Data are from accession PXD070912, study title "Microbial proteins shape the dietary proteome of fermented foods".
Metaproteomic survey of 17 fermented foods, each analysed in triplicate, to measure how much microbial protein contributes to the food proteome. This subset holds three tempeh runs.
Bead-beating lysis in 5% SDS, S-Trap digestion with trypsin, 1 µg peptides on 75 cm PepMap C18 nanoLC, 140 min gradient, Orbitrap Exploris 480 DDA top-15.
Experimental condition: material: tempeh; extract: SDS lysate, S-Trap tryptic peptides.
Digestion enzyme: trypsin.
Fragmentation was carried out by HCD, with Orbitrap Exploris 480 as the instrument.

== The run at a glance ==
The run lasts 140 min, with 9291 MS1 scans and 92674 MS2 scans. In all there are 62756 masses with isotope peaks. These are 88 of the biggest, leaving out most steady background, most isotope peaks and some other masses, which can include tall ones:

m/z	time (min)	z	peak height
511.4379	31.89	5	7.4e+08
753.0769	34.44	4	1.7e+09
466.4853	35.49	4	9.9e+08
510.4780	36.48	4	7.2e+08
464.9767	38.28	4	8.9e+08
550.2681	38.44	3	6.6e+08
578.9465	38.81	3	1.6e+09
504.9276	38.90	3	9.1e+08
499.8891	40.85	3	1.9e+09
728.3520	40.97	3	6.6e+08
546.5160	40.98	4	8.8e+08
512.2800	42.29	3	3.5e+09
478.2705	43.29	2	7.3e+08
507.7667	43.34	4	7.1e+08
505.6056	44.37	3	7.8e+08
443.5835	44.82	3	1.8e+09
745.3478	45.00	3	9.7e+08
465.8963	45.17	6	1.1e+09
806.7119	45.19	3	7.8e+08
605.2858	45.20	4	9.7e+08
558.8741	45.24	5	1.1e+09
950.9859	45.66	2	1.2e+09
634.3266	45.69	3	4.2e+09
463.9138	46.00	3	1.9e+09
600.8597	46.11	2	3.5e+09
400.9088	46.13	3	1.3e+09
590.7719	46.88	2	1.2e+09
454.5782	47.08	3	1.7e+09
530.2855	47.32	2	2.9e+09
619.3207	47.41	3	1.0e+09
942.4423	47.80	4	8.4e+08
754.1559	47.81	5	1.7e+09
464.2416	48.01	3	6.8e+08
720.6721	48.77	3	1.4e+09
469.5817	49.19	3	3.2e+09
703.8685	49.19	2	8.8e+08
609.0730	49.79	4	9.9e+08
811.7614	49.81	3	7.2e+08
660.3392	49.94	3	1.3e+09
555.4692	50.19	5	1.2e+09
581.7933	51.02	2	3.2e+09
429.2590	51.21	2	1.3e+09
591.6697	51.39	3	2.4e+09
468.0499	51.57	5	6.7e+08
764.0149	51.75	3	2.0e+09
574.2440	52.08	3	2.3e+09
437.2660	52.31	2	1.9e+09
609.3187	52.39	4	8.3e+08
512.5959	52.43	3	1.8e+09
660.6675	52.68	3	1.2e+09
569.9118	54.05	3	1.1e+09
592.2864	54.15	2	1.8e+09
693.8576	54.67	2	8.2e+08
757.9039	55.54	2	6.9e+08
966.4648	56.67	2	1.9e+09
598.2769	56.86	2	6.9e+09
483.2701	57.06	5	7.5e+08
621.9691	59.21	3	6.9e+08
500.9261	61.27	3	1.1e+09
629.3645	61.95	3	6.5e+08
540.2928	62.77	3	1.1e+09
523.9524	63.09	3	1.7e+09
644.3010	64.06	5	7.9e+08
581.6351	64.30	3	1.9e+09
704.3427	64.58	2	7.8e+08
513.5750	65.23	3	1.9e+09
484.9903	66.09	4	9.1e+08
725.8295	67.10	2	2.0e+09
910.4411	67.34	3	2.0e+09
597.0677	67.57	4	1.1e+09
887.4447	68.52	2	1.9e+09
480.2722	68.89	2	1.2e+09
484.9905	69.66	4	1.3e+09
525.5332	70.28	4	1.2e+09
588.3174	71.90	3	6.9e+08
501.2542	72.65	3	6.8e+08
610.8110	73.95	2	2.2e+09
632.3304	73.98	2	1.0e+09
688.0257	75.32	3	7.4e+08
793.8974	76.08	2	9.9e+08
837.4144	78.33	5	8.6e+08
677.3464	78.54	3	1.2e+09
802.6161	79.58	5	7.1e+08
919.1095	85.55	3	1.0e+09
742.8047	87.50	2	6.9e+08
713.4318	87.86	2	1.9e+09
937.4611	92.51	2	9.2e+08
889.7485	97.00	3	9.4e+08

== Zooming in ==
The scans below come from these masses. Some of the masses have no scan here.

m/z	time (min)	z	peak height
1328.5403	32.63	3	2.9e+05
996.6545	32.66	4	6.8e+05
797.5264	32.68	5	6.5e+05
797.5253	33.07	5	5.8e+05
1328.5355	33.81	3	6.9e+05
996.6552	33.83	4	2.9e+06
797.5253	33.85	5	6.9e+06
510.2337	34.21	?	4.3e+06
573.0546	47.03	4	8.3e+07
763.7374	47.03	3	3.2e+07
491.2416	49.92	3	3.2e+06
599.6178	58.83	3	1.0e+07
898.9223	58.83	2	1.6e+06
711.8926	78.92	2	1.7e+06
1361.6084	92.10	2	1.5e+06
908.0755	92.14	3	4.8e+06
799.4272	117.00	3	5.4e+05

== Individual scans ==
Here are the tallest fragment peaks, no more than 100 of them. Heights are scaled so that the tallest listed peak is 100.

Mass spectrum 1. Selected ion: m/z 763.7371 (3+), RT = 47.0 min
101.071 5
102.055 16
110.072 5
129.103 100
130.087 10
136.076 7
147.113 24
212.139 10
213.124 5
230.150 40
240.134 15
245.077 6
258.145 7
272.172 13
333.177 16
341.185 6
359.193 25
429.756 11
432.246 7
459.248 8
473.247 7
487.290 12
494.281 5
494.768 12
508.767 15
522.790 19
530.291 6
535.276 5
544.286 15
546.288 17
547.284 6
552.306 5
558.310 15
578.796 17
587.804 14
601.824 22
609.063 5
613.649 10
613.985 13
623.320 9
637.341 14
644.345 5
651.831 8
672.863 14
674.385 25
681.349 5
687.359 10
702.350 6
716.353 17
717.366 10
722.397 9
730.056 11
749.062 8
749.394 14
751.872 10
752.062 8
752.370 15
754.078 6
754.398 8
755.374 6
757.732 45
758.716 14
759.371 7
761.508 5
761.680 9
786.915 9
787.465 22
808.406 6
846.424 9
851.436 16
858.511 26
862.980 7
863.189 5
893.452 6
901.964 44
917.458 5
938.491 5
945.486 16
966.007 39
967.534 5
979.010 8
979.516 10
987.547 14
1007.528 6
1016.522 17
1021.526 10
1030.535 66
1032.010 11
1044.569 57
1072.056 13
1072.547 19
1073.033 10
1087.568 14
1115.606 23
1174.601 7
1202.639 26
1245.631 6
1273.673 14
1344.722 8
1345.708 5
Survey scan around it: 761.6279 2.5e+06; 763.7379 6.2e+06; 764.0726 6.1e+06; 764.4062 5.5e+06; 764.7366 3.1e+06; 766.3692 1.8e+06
Top candidate: TKEKTEEVAASAGEALKNVGEK, 99%
Ions assigned:
102.055 imm. E
129.103 y1-H2O
130.087 y1-NH3
147.113 y1
212.139 b2-H2O
213.124 b2-NH3
230.150 b2
258.145 y2-H2O
333.177 y3
341.185 b3-H2O
359.193 b3
429.756 y8++
432.246 y4
473.247 b8++
487.290 b4
494.281 y9++
508.767 b9++
522.790 y10++
535.276 b10-H2O++
544.286 b10++
546.288 y5
558.310 y11++
578.796 b11-H2O++
587.804 b11++
601.824 y12++
623.320 b12++
637.341 y13++
644.345 y19+++
651.831 b13++
672.863 y14++
674.385 y6
687.359 y20+++
716.353 b14++
722.397 y15++
730.056 y21+++
751.872 b15++
752.370 b15++ iso1
757.732 prec-H2O+++
786.915 y16++
787.465 y7
808.406 b16++
846.424 b7
851.436 y17++
858.511 y8
893.452 y18-NH3++
901.964 y18++
945.486 b8
966.007 y19++
979.010 b19++
979.516 b19++ iso1
987.547 y9
1007.528 b20++
1016.522 b9
1021.526 y20-H2O++
1030.535 y20++
1044.569 y10
1072.056 b21++
1087.568 b10
1115.606 y11
1174.601 b11
1202.639 y12
1245.631 b12
1273.673 y13
1344.722 y14

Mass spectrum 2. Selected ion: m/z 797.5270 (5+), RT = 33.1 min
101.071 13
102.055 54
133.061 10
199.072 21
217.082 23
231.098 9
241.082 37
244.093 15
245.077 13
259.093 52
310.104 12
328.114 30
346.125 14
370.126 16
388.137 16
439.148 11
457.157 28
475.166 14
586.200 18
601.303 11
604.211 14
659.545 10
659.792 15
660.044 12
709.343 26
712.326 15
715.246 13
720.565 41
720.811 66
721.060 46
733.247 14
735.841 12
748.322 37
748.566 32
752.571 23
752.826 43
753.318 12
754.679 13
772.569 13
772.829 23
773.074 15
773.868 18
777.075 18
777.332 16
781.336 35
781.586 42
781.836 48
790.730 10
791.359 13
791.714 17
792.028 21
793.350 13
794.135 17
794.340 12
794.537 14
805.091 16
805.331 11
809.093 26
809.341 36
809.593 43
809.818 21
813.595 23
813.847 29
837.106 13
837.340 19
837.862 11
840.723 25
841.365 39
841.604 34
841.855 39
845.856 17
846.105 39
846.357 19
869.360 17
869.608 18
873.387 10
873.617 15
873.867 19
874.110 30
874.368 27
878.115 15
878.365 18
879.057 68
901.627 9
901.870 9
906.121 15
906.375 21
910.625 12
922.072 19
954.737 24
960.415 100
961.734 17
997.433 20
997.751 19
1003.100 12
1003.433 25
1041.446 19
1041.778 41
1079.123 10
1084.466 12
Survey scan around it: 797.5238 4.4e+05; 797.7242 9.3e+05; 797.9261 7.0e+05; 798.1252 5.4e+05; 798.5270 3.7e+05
Top candidate: ESEEEEEDQDEDEEQDKESQESEGSESQREPRR, 90%
Ions assigned:
101.071 imm. Q
102.055 a1
199.072 b2-H2O
217.082 b2
328.114 b3-H2O
346.125 b3
370.126 internal-EEE-H2O
388.137 internal-EEE
457.157 b4-H2O
475.166 b4
586.200 b5-H2O
601.303 y10++
604.211 b5
709.343 y12++
715.246 b6-H2O
733.247 b6
754.679 y19+++
773.868 y13++
840.723 y21+++
879.057 y22+++
922.072 y23+++
960.415 y24+++
1003.100 y25+++
1003.433 y25+++ iso1
1041.446 y26+++
1041.778 y26+++ iso1
1084.466 y27+++

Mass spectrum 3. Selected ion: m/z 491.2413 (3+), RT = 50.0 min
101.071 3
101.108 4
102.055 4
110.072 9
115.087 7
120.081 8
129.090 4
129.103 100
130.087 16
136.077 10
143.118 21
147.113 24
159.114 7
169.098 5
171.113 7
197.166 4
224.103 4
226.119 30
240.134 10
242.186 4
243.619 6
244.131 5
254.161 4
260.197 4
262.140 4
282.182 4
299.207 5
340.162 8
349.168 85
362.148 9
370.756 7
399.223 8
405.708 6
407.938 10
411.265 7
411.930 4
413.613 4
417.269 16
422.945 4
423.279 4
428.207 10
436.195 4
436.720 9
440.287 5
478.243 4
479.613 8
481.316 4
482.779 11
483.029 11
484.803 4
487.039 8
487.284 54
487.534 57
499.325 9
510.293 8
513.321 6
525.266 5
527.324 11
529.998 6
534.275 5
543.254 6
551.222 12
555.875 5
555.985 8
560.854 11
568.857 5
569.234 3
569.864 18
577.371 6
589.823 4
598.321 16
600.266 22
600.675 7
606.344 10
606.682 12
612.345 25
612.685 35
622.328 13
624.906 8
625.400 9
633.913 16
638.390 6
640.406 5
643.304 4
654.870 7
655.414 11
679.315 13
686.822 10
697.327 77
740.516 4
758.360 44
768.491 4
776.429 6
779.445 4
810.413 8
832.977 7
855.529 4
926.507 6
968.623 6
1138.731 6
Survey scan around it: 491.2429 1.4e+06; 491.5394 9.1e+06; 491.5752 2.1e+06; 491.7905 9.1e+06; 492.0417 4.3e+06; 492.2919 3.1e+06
Top candidate: no confident match

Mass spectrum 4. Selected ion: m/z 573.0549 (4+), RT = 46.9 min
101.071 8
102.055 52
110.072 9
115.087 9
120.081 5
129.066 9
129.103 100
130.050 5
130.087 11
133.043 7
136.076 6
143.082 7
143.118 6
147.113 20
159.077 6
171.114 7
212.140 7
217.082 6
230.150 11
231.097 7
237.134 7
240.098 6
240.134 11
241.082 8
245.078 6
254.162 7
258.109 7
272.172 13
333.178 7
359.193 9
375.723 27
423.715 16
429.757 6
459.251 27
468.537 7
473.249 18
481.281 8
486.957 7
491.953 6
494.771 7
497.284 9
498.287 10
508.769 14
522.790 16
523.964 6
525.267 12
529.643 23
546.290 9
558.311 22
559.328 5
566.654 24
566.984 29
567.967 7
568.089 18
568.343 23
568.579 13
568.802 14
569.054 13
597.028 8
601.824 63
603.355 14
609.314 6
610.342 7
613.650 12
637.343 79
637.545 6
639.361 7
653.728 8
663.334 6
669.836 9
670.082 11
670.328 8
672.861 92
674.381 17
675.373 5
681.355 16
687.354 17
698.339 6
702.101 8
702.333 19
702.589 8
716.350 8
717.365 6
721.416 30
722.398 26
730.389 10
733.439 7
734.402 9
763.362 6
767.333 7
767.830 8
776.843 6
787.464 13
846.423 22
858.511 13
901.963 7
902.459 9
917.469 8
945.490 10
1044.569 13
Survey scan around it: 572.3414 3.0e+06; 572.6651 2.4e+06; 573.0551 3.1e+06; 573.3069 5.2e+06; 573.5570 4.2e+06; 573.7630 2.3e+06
Same neutral mass as scan 1, at another charge and at about the same time. Recurring here: scan 1's y10++, y11++, y12++, y13++, y14++, y15++, y18++ and y20+++.
Top candidate: TKEKTEEVAASAGEALKNVGEK, 99%
Ions assigned:
101.071 internal-AG-CO
102.055 imm. E
115.087 internal-AA-CO
129.066 internal-AG
129.103 y1-H2O
130.087 y1-NH3
143.082 internal-AA
143.118 internal-VA-CO
147.113 y1
159.077 internal-AS
171.114 internal-VA
212.140 b2-H2O
230.150 b2
231.097 internal-TE
240.098 internal-AGE-H2O
258.109 internal-AGE
333.178 y3
359.193 b3
423.715 b7++
429.757 y8++
473.249 b8++
508.769 b9++
522.790 y10++
546.290 y5
558.311 y11++
567.967 y17+++
568.802 prec-NH3++++
569.054 prec-NH3++++ iso1
601.824 y12++
637.343 y13++
672.861 y14++
674.381 y6
687.354 y20+++
716.350 b14++
722.398 y15++
787.464 y7
846.423 b7
858.511 y8
901.963 y18++
902.459 y18++ iso1
945.490 b8
1044.569 y10

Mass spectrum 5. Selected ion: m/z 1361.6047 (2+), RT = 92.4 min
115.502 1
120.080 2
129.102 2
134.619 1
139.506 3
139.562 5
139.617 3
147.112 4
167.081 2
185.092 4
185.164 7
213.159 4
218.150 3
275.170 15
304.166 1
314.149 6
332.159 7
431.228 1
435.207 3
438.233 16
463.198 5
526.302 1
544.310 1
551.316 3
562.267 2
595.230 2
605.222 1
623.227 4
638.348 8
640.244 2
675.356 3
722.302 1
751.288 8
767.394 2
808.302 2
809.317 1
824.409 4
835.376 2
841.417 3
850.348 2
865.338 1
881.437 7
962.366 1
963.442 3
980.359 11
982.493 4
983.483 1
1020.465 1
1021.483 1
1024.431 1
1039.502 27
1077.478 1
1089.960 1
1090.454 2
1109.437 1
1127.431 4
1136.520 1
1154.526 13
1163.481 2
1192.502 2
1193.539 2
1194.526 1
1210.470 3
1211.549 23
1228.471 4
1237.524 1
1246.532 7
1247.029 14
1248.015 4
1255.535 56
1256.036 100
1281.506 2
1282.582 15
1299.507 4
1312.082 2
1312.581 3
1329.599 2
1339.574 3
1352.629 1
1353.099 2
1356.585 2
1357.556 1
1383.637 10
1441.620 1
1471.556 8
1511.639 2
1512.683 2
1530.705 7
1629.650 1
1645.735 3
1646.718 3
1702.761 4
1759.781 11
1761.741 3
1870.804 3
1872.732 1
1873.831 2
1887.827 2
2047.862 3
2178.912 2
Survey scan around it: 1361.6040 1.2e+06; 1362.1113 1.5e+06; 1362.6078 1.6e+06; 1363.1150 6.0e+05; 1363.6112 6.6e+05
Top candidate: VIPSFMC(+57.02)QGGDFTAGN(+0.98)GTGGESIYGAK, 99%
Ions assigned:
120.080 imm. F
129.102 y1-H2O
147.112 y1
167.081 internal-PS-H2O
185.092 internal-PS
185.164 a2
213.159 b2
218.150 y2
275.170 y3
314.149 internal-PSF-H2O
332.159 internal-PSF
438.233 y4
463.198 internal-PSFM
526.302 b5-H2O
544.310 b5
551.316 y5
623.227 internal-PSFMC(+57.02)
638.348 y6
675.356 b6
751.288 internal-PSFMC(+57.02)Q
767.394 y7
824.409 y8
835.376 b7
881.437 y9
963.442 b8
982.493 y10
1020.465 b9
1021.483 y11-H2O
1024.431 y21++
1039.502 y11
1077.478 b10
1089.960 y22++
1090.454 y22++ iso1
1136.520 y12-H2O
1154.526 y12
1163.481 y23++
1192.502 b11
1193.539 y13-H2O
1194.526 y13-NH3
1211.549 y13
1246.532 y25-H2O++
1247.029 y25-NH3++
1255.535 y25++
1256.036 y25++ iso1
1282.582 y14
1312.082 y26++
1312.581 y26++ iso1
1339.574 b12
1352.629 prec-H2O++
1353.099 prec-NH3++
1383.637 y15
1511.639 b14
1512.683 y16-H2O
1530.705 y16
1645.735 y17
1702.761 y18
1759.781 y19
1870.804 y20-NH3
1887.827 y20
2047.862 y21
2178.912 y22

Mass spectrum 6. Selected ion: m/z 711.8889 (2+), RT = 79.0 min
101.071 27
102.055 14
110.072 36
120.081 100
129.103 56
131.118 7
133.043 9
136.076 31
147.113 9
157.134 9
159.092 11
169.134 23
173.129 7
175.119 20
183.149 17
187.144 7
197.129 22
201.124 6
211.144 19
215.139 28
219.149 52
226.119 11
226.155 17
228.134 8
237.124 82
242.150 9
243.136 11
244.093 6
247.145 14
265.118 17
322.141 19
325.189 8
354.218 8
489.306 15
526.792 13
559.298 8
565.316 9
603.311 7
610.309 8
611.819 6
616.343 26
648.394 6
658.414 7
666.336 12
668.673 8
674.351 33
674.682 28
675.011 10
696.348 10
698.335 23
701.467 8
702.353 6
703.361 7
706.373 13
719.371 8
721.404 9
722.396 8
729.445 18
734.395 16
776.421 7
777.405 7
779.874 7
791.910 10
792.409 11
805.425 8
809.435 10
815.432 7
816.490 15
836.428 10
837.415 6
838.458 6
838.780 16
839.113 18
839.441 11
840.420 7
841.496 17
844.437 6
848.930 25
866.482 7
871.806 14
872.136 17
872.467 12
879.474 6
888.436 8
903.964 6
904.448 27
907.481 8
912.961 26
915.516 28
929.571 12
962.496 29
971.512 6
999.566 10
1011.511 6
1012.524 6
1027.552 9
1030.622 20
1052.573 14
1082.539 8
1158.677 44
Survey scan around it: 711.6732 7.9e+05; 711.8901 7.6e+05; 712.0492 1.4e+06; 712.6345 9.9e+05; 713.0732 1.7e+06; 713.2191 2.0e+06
Top candidate: TYGATLDLVTLQK, 90%
Ions assigned:
101.071 imm. Q
129.103 y1-H2O
136.076 imm. Y
147.113 y1
237.124 a2
265.118 b2
322.141 b3
489.306 y4
701.467 y6
816.490 y7
929.571 y8
1030.622 y9
1158.677 y11

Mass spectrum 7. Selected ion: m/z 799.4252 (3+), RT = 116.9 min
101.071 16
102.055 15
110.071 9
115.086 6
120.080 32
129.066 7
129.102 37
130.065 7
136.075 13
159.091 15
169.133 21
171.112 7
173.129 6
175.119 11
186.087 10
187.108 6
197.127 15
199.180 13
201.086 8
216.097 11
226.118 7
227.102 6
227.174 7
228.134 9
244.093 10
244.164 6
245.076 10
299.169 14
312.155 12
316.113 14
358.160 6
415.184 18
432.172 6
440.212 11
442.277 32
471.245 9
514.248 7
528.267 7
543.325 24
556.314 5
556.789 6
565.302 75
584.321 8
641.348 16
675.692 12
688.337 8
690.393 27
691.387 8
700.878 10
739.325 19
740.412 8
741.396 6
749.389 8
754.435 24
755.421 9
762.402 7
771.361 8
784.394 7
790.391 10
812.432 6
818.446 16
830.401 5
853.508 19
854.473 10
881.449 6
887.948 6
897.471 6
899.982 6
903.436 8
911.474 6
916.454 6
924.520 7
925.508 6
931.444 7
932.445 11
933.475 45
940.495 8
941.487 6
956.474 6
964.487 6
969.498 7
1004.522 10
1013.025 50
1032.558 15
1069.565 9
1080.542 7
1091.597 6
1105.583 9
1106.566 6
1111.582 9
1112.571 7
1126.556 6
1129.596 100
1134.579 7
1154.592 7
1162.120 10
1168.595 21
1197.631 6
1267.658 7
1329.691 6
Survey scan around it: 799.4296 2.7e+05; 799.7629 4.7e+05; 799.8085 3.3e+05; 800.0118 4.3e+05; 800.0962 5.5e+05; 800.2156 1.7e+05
Top candidate: LLDELGIVAEDVPVDQFTPLGR, 99%
Ions assigned:
101.071 imm. Q
102.055 imm. E
120.080 imm. F
169.133 internal-VP-CO
171.112 internal-LG
175.119 y1
197.127 internal-VP
199.180 a2
201.086 internal-AE
216.097 internal-DQ-CO
227.174 b2
244.093 internal-DQ
245.076 internal-DE
312.155 internal-DVP
316.113 internal-AED
358.160 internal-LDE
415.184 internal-DELG
440.212 internal-PVDQ
442.277 y4
471.245 b4
543.325 y5
556.789 y10-NH3++
565.302 y10++
584.321 b5
641.348 b6
690.393 y6
754.435 b7
818.446 y7
853.508 b8
916.454 y8-NH3
933.475 y8
1032.558 y9
1111.582 y10-H2O
1112.571 y10-NH3
1129.596 y10
1168.595 b11
1267.658 b12

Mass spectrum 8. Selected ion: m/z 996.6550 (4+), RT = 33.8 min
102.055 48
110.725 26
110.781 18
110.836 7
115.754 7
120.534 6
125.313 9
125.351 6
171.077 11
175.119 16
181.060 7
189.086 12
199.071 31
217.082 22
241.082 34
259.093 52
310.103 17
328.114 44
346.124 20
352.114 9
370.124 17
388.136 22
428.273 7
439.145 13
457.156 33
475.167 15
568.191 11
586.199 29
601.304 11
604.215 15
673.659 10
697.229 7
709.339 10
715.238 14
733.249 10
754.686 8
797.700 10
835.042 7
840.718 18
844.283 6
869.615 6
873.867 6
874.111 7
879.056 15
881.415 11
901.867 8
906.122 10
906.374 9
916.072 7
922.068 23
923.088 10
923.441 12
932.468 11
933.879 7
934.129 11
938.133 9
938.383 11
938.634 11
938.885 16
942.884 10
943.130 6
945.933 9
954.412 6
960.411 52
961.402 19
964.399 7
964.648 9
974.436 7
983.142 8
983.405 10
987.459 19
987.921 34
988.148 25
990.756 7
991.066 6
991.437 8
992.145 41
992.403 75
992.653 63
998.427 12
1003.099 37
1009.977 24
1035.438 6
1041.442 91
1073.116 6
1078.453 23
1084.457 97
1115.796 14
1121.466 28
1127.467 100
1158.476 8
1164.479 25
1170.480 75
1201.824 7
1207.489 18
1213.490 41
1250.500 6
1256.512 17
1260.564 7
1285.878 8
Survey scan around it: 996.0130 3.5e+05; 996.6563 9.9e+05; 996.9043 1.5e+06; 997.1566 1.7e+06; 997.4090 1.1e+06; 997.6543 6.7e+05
Same neutral mass as scan 2, at another charge. Recurring here: scan 2's y19+++, y21+++, y22+++, y23+++, y24+++, y25+++, y26+++ and y27+++.
Top candidate: ESEEEEEDQDEDEEQDKESQESEGSESQREPRR, 99%
Ions assigned:
102.055 a1
175.119 y1
189.086 a2
199.071 b2-H2O
217.082 b2
241.082 internal-EE-H2O
259.093 internal-EE
328.114 b3-H2O
346.124 b3
370.124 internal-EEE-H2O
388.136 internal-EEE
428.273 y3
457.156 b4-H2O
475.167 b4
586.199 b5-H2O
601.304 y10++
604.215 b5
673.659 y17+++
709.339 y12++
715.238 b6-H2O
733.249 b6
754.686 y19+++
797.700 y20+++
840.718 y21+++
844.283 b7-H2O
879.056 y22+++
881.415 y15++
922.068 y23+++
945.933 y16++
960.411 y24+++
964.399 y32++++
964.648 y32++++ iso1
992.145 prec-H2O++++
992.403 prec-NH3++++
992.653 prec-NH3++++ iso1
1003.099 y25+++
1009.977 y17++
1041.442 y26+++
1084.457 y27+++
1127.467 y28+++
1170.480 y29+++
1213.490 y30+++
1256.512 y31+++
1260.564 y21++

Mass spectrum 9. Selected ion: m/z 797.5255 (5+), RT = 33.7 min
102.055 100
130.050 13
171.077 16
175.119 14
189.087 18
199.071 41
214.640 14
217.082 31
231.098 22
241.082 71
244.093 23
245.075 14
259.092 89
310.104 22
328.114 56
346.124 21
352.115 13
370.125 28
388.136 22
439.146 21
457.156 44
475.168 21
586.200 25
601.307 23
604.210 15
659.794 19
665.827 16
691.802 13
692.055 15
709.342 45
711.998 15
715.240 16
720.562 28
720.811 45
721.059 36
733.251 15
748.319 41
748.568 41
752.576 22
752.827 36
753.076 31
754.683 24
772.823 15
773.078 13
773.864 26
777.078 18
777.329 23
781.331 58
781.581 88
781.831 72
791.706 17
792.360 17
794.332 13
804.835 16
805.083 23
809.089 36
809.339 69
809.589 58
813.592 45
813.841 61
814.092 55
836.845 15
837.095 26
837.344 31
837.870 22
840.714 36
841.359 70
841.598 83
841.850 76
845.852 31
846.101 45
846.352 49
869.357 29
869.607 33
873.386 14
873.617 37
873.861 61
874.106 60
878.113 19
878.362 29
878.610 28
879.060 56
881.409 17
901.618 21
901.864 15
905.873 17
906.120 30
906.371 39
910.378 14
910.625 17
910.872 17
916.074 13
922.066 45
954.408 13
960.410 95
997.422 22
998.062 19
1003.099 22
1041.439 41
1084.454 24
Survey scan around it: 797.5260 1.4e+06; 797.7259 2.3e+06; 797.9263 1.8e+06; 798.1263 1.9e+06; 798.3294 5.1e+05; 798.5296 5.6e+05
The same neutral mass as scan 8, at another charge and at about the same time. Recurring here: that scan's y19+++, y21+++, y22+++, y23+++, y24+++, y25+++, y26+++ and y27+++.
Top candidate: ESEEEEEDQDEDEEQDKESQESEGSESQREPRR, 99%
Ions assigned:
102.055 a1
175.119 y1
189.087 a2
199.071 b2-H2O
214.640 y3++
217.082 b2
328.114 b3-H2O
346.124 b3
370.125 internal-EEE-H2O
388.136 internal-EEE
457.156 b4-H2O
475.168 b4
586.200 b5-H2O
601.307 y10++
604.210 b5
665.827 y11++
709.342 y12++
711.998 y18+++
715.240 b6-H2O
733.251 b6
754.683 y19+++
773.864 y13++
840.714 y21+++
879.060 y22+++
881.409 y15++
922.066 y23+++
960.410 y24+++
1003.099 y25+++
1041.439 y26+++
1084.454 y27+++

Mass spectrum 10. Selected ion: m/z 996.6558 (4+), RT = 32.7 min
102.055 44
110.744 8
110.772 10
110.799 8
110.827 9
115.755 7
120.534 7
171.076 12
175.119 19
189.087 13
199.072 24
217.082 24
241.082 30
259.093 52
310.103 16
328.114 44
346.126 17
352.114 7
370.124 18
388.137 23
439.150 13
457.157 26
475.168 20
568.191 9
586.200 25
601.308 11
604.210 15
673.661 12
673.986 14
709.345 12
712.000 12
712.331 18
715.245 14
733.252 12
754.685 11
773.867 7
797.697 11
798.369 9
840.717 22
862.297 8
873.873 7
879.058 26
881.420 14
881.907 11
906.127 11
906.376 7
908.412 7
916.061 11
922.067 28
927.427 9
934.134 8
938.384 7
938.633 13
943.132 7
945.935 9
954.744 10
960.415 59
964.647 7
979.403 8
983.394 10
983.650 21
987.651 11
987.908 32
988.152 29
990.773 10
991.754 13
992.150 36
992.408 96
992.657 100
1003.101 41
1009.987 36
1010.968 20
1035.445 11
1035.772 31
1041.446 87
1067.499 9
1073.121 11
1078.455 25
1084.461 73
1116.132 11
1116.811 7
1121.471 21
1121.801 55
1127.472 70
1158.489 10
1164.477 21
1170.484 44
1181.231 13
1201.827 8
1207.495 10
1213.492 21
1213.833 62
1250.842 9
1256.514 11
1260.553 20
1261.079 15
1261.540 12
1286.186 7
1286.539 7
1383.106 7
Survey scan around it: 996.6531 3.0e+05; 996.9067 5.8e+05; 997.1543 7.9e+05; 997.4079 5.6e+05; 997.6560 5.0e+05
The same neutral mass as scan 9, at another charge. Shared peaks include that scan's y19+++, y21+++, y22+++, y23+++, y24+++, y25+++, y26+++ and y27+++.
Top candidate: ESEEEEEDQDEDEEQDKESQESEGSESQREPRR, 99%
Ions assigned:
102.055 a1
175.119 y1
189.087 a2
199.072 b2-H2O
217.082 b2
241.082 internal-EE-H2O
259.093 internal-EE
328.114 b3-H2O
346.126 b3
370.124 internal-EEE-H2O
388.137 internal-EEE
457.157 b4-H2O
475.168 b4
586.200 b5-H2O
601.308 y10++
604.210 b5
673.661 y17+++
709.345 y12++
712.000 y18+++
712.331 y18+++ iso1
715.245 b6-H2O
733.252 b6
754.685 y19+++
773.867 y13++
797.697 y20+++
840.717 y21+++
862.297 b7
879.058 y22+++
881.420 y15++
922.067 y23+++
945.935 y16++
960.415 y24+++
992.150 prec-H2O++++
992.408 prec-NH3++++
992.657 prec-NH3++++ iso1
1003.101 y25+++
1009.987 y17++
1041.446 y26+++
1067.499 y18++
1084.461 y27+++
1127.472 y28+++
1170.484 y29+++
1213.492 y30+++
1213.833 y30+++ iso1
1256.514 y31+++
1260.553 y21++

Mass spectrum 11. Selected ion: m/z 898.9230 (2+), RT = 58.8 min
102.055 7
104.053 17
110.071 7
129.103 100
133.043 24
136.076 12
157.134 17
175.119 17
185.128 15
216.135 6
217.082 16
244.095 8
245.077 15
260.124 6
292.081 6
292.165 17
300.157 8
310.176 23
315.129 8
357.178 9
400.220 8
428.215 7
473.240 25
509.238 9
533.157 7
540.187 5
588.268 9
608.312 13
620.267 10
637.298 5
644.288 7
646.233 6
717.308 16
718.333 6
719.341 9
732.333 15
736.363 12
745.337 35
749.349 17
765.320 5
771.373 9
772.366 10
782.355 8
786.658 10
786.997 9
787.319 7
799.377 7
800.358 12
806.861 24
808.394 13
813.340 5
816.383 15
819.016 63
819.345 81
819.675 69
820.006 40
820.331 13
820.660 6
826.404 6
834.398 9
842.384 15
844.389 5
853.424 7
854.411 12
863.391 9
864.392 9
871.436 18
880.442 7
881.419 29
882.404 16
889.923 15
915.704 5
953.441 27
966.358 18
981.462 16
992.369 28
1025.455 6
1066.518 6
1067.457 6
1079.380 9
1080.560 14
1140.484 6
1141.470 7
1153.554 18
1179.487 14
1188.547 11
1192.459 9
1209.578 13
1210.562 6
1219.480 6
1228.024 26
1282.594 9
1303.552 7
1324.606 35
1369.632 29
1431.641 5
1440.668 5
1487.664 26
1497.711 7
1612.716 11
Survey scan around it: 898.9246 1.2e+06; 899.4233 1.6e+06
Top candidate: LADGASESLHVEDYKY, 99%
Ions assigned:
102.055 imm. E
110.071 imm. H
136.076 imm. Y
157.134 a2
185.128 b2
244.095 internal-ADG
292.165 y2-H2O
300.157 b3
310.176 y2
315.129 internal-ADGA
357.178 b4
400.220 a5
428.215 b5
473.240 y3
588.268 y4
644.288 b7
717.308 y5
749.349 y13++
799.377 b15-H2O++
806.861 y14++
808.394 b15++
816.383 y6
826.404 b9-H2O
842.384 y15++
889.923 prec-H2O++
953.441 y7
981.462 b10
1066.518 y8
1153.554 y9
1209.578 b12
1282.594 y10
1324.606 b13
1369.632 y11
1440.668 y12
1487.664 b14
1497.711 y13
1612.716 y14

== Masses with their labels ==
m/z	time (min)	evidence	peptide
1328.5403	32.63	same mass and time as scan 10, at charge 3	ESEEEEEDQDEDEEQDKESQESEGSESQREPRR
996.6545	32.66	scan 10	ESEEEEEDQDEDEEQDKESQESEGSESQREPRR
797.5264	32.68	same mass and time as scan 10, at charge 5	ESEEEEEDQDEDEEQDKESQESEGSESQREPRR
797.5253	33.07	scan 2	ESEEEEEDQDEDEEQDKESQESEGSESQREPRR
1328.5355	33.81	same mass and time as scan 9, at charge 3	ESEEEEEDQDEDEEQDKESQESEGSESQREPRR
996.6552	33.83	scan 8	ESEEEEEDQDEDEEQDKESQESEGSESQREPRR
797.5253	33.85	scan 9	ESEEEEEDQDEDEEQDKESQESEGSESQREPRR
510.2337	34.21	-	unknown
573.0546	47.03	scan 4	TKEKTEEVAASAGEALKNVGEK
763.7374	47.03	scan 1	TKEKTEEVAASAGEALKNVGEK
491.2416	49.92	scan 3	unknown
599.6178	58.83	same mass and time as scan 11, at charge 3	LADGASESLHVEDYKY
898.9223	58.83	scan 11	LADGASESLHVEDYKY
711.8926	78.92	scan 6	TYGATLDLVTLQK
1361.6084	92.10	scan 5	VIPSFMC(+57.02)QGGDFTAGN(+0.98)GTGGESIYGAK
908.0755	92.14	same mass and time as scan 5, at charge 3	VIPSFMC(+57.02)QGGDFTAGN(+0.98)GTGGESIYGAK
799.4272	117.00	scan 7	LLDELGIVAEDVPVDQFTPLGR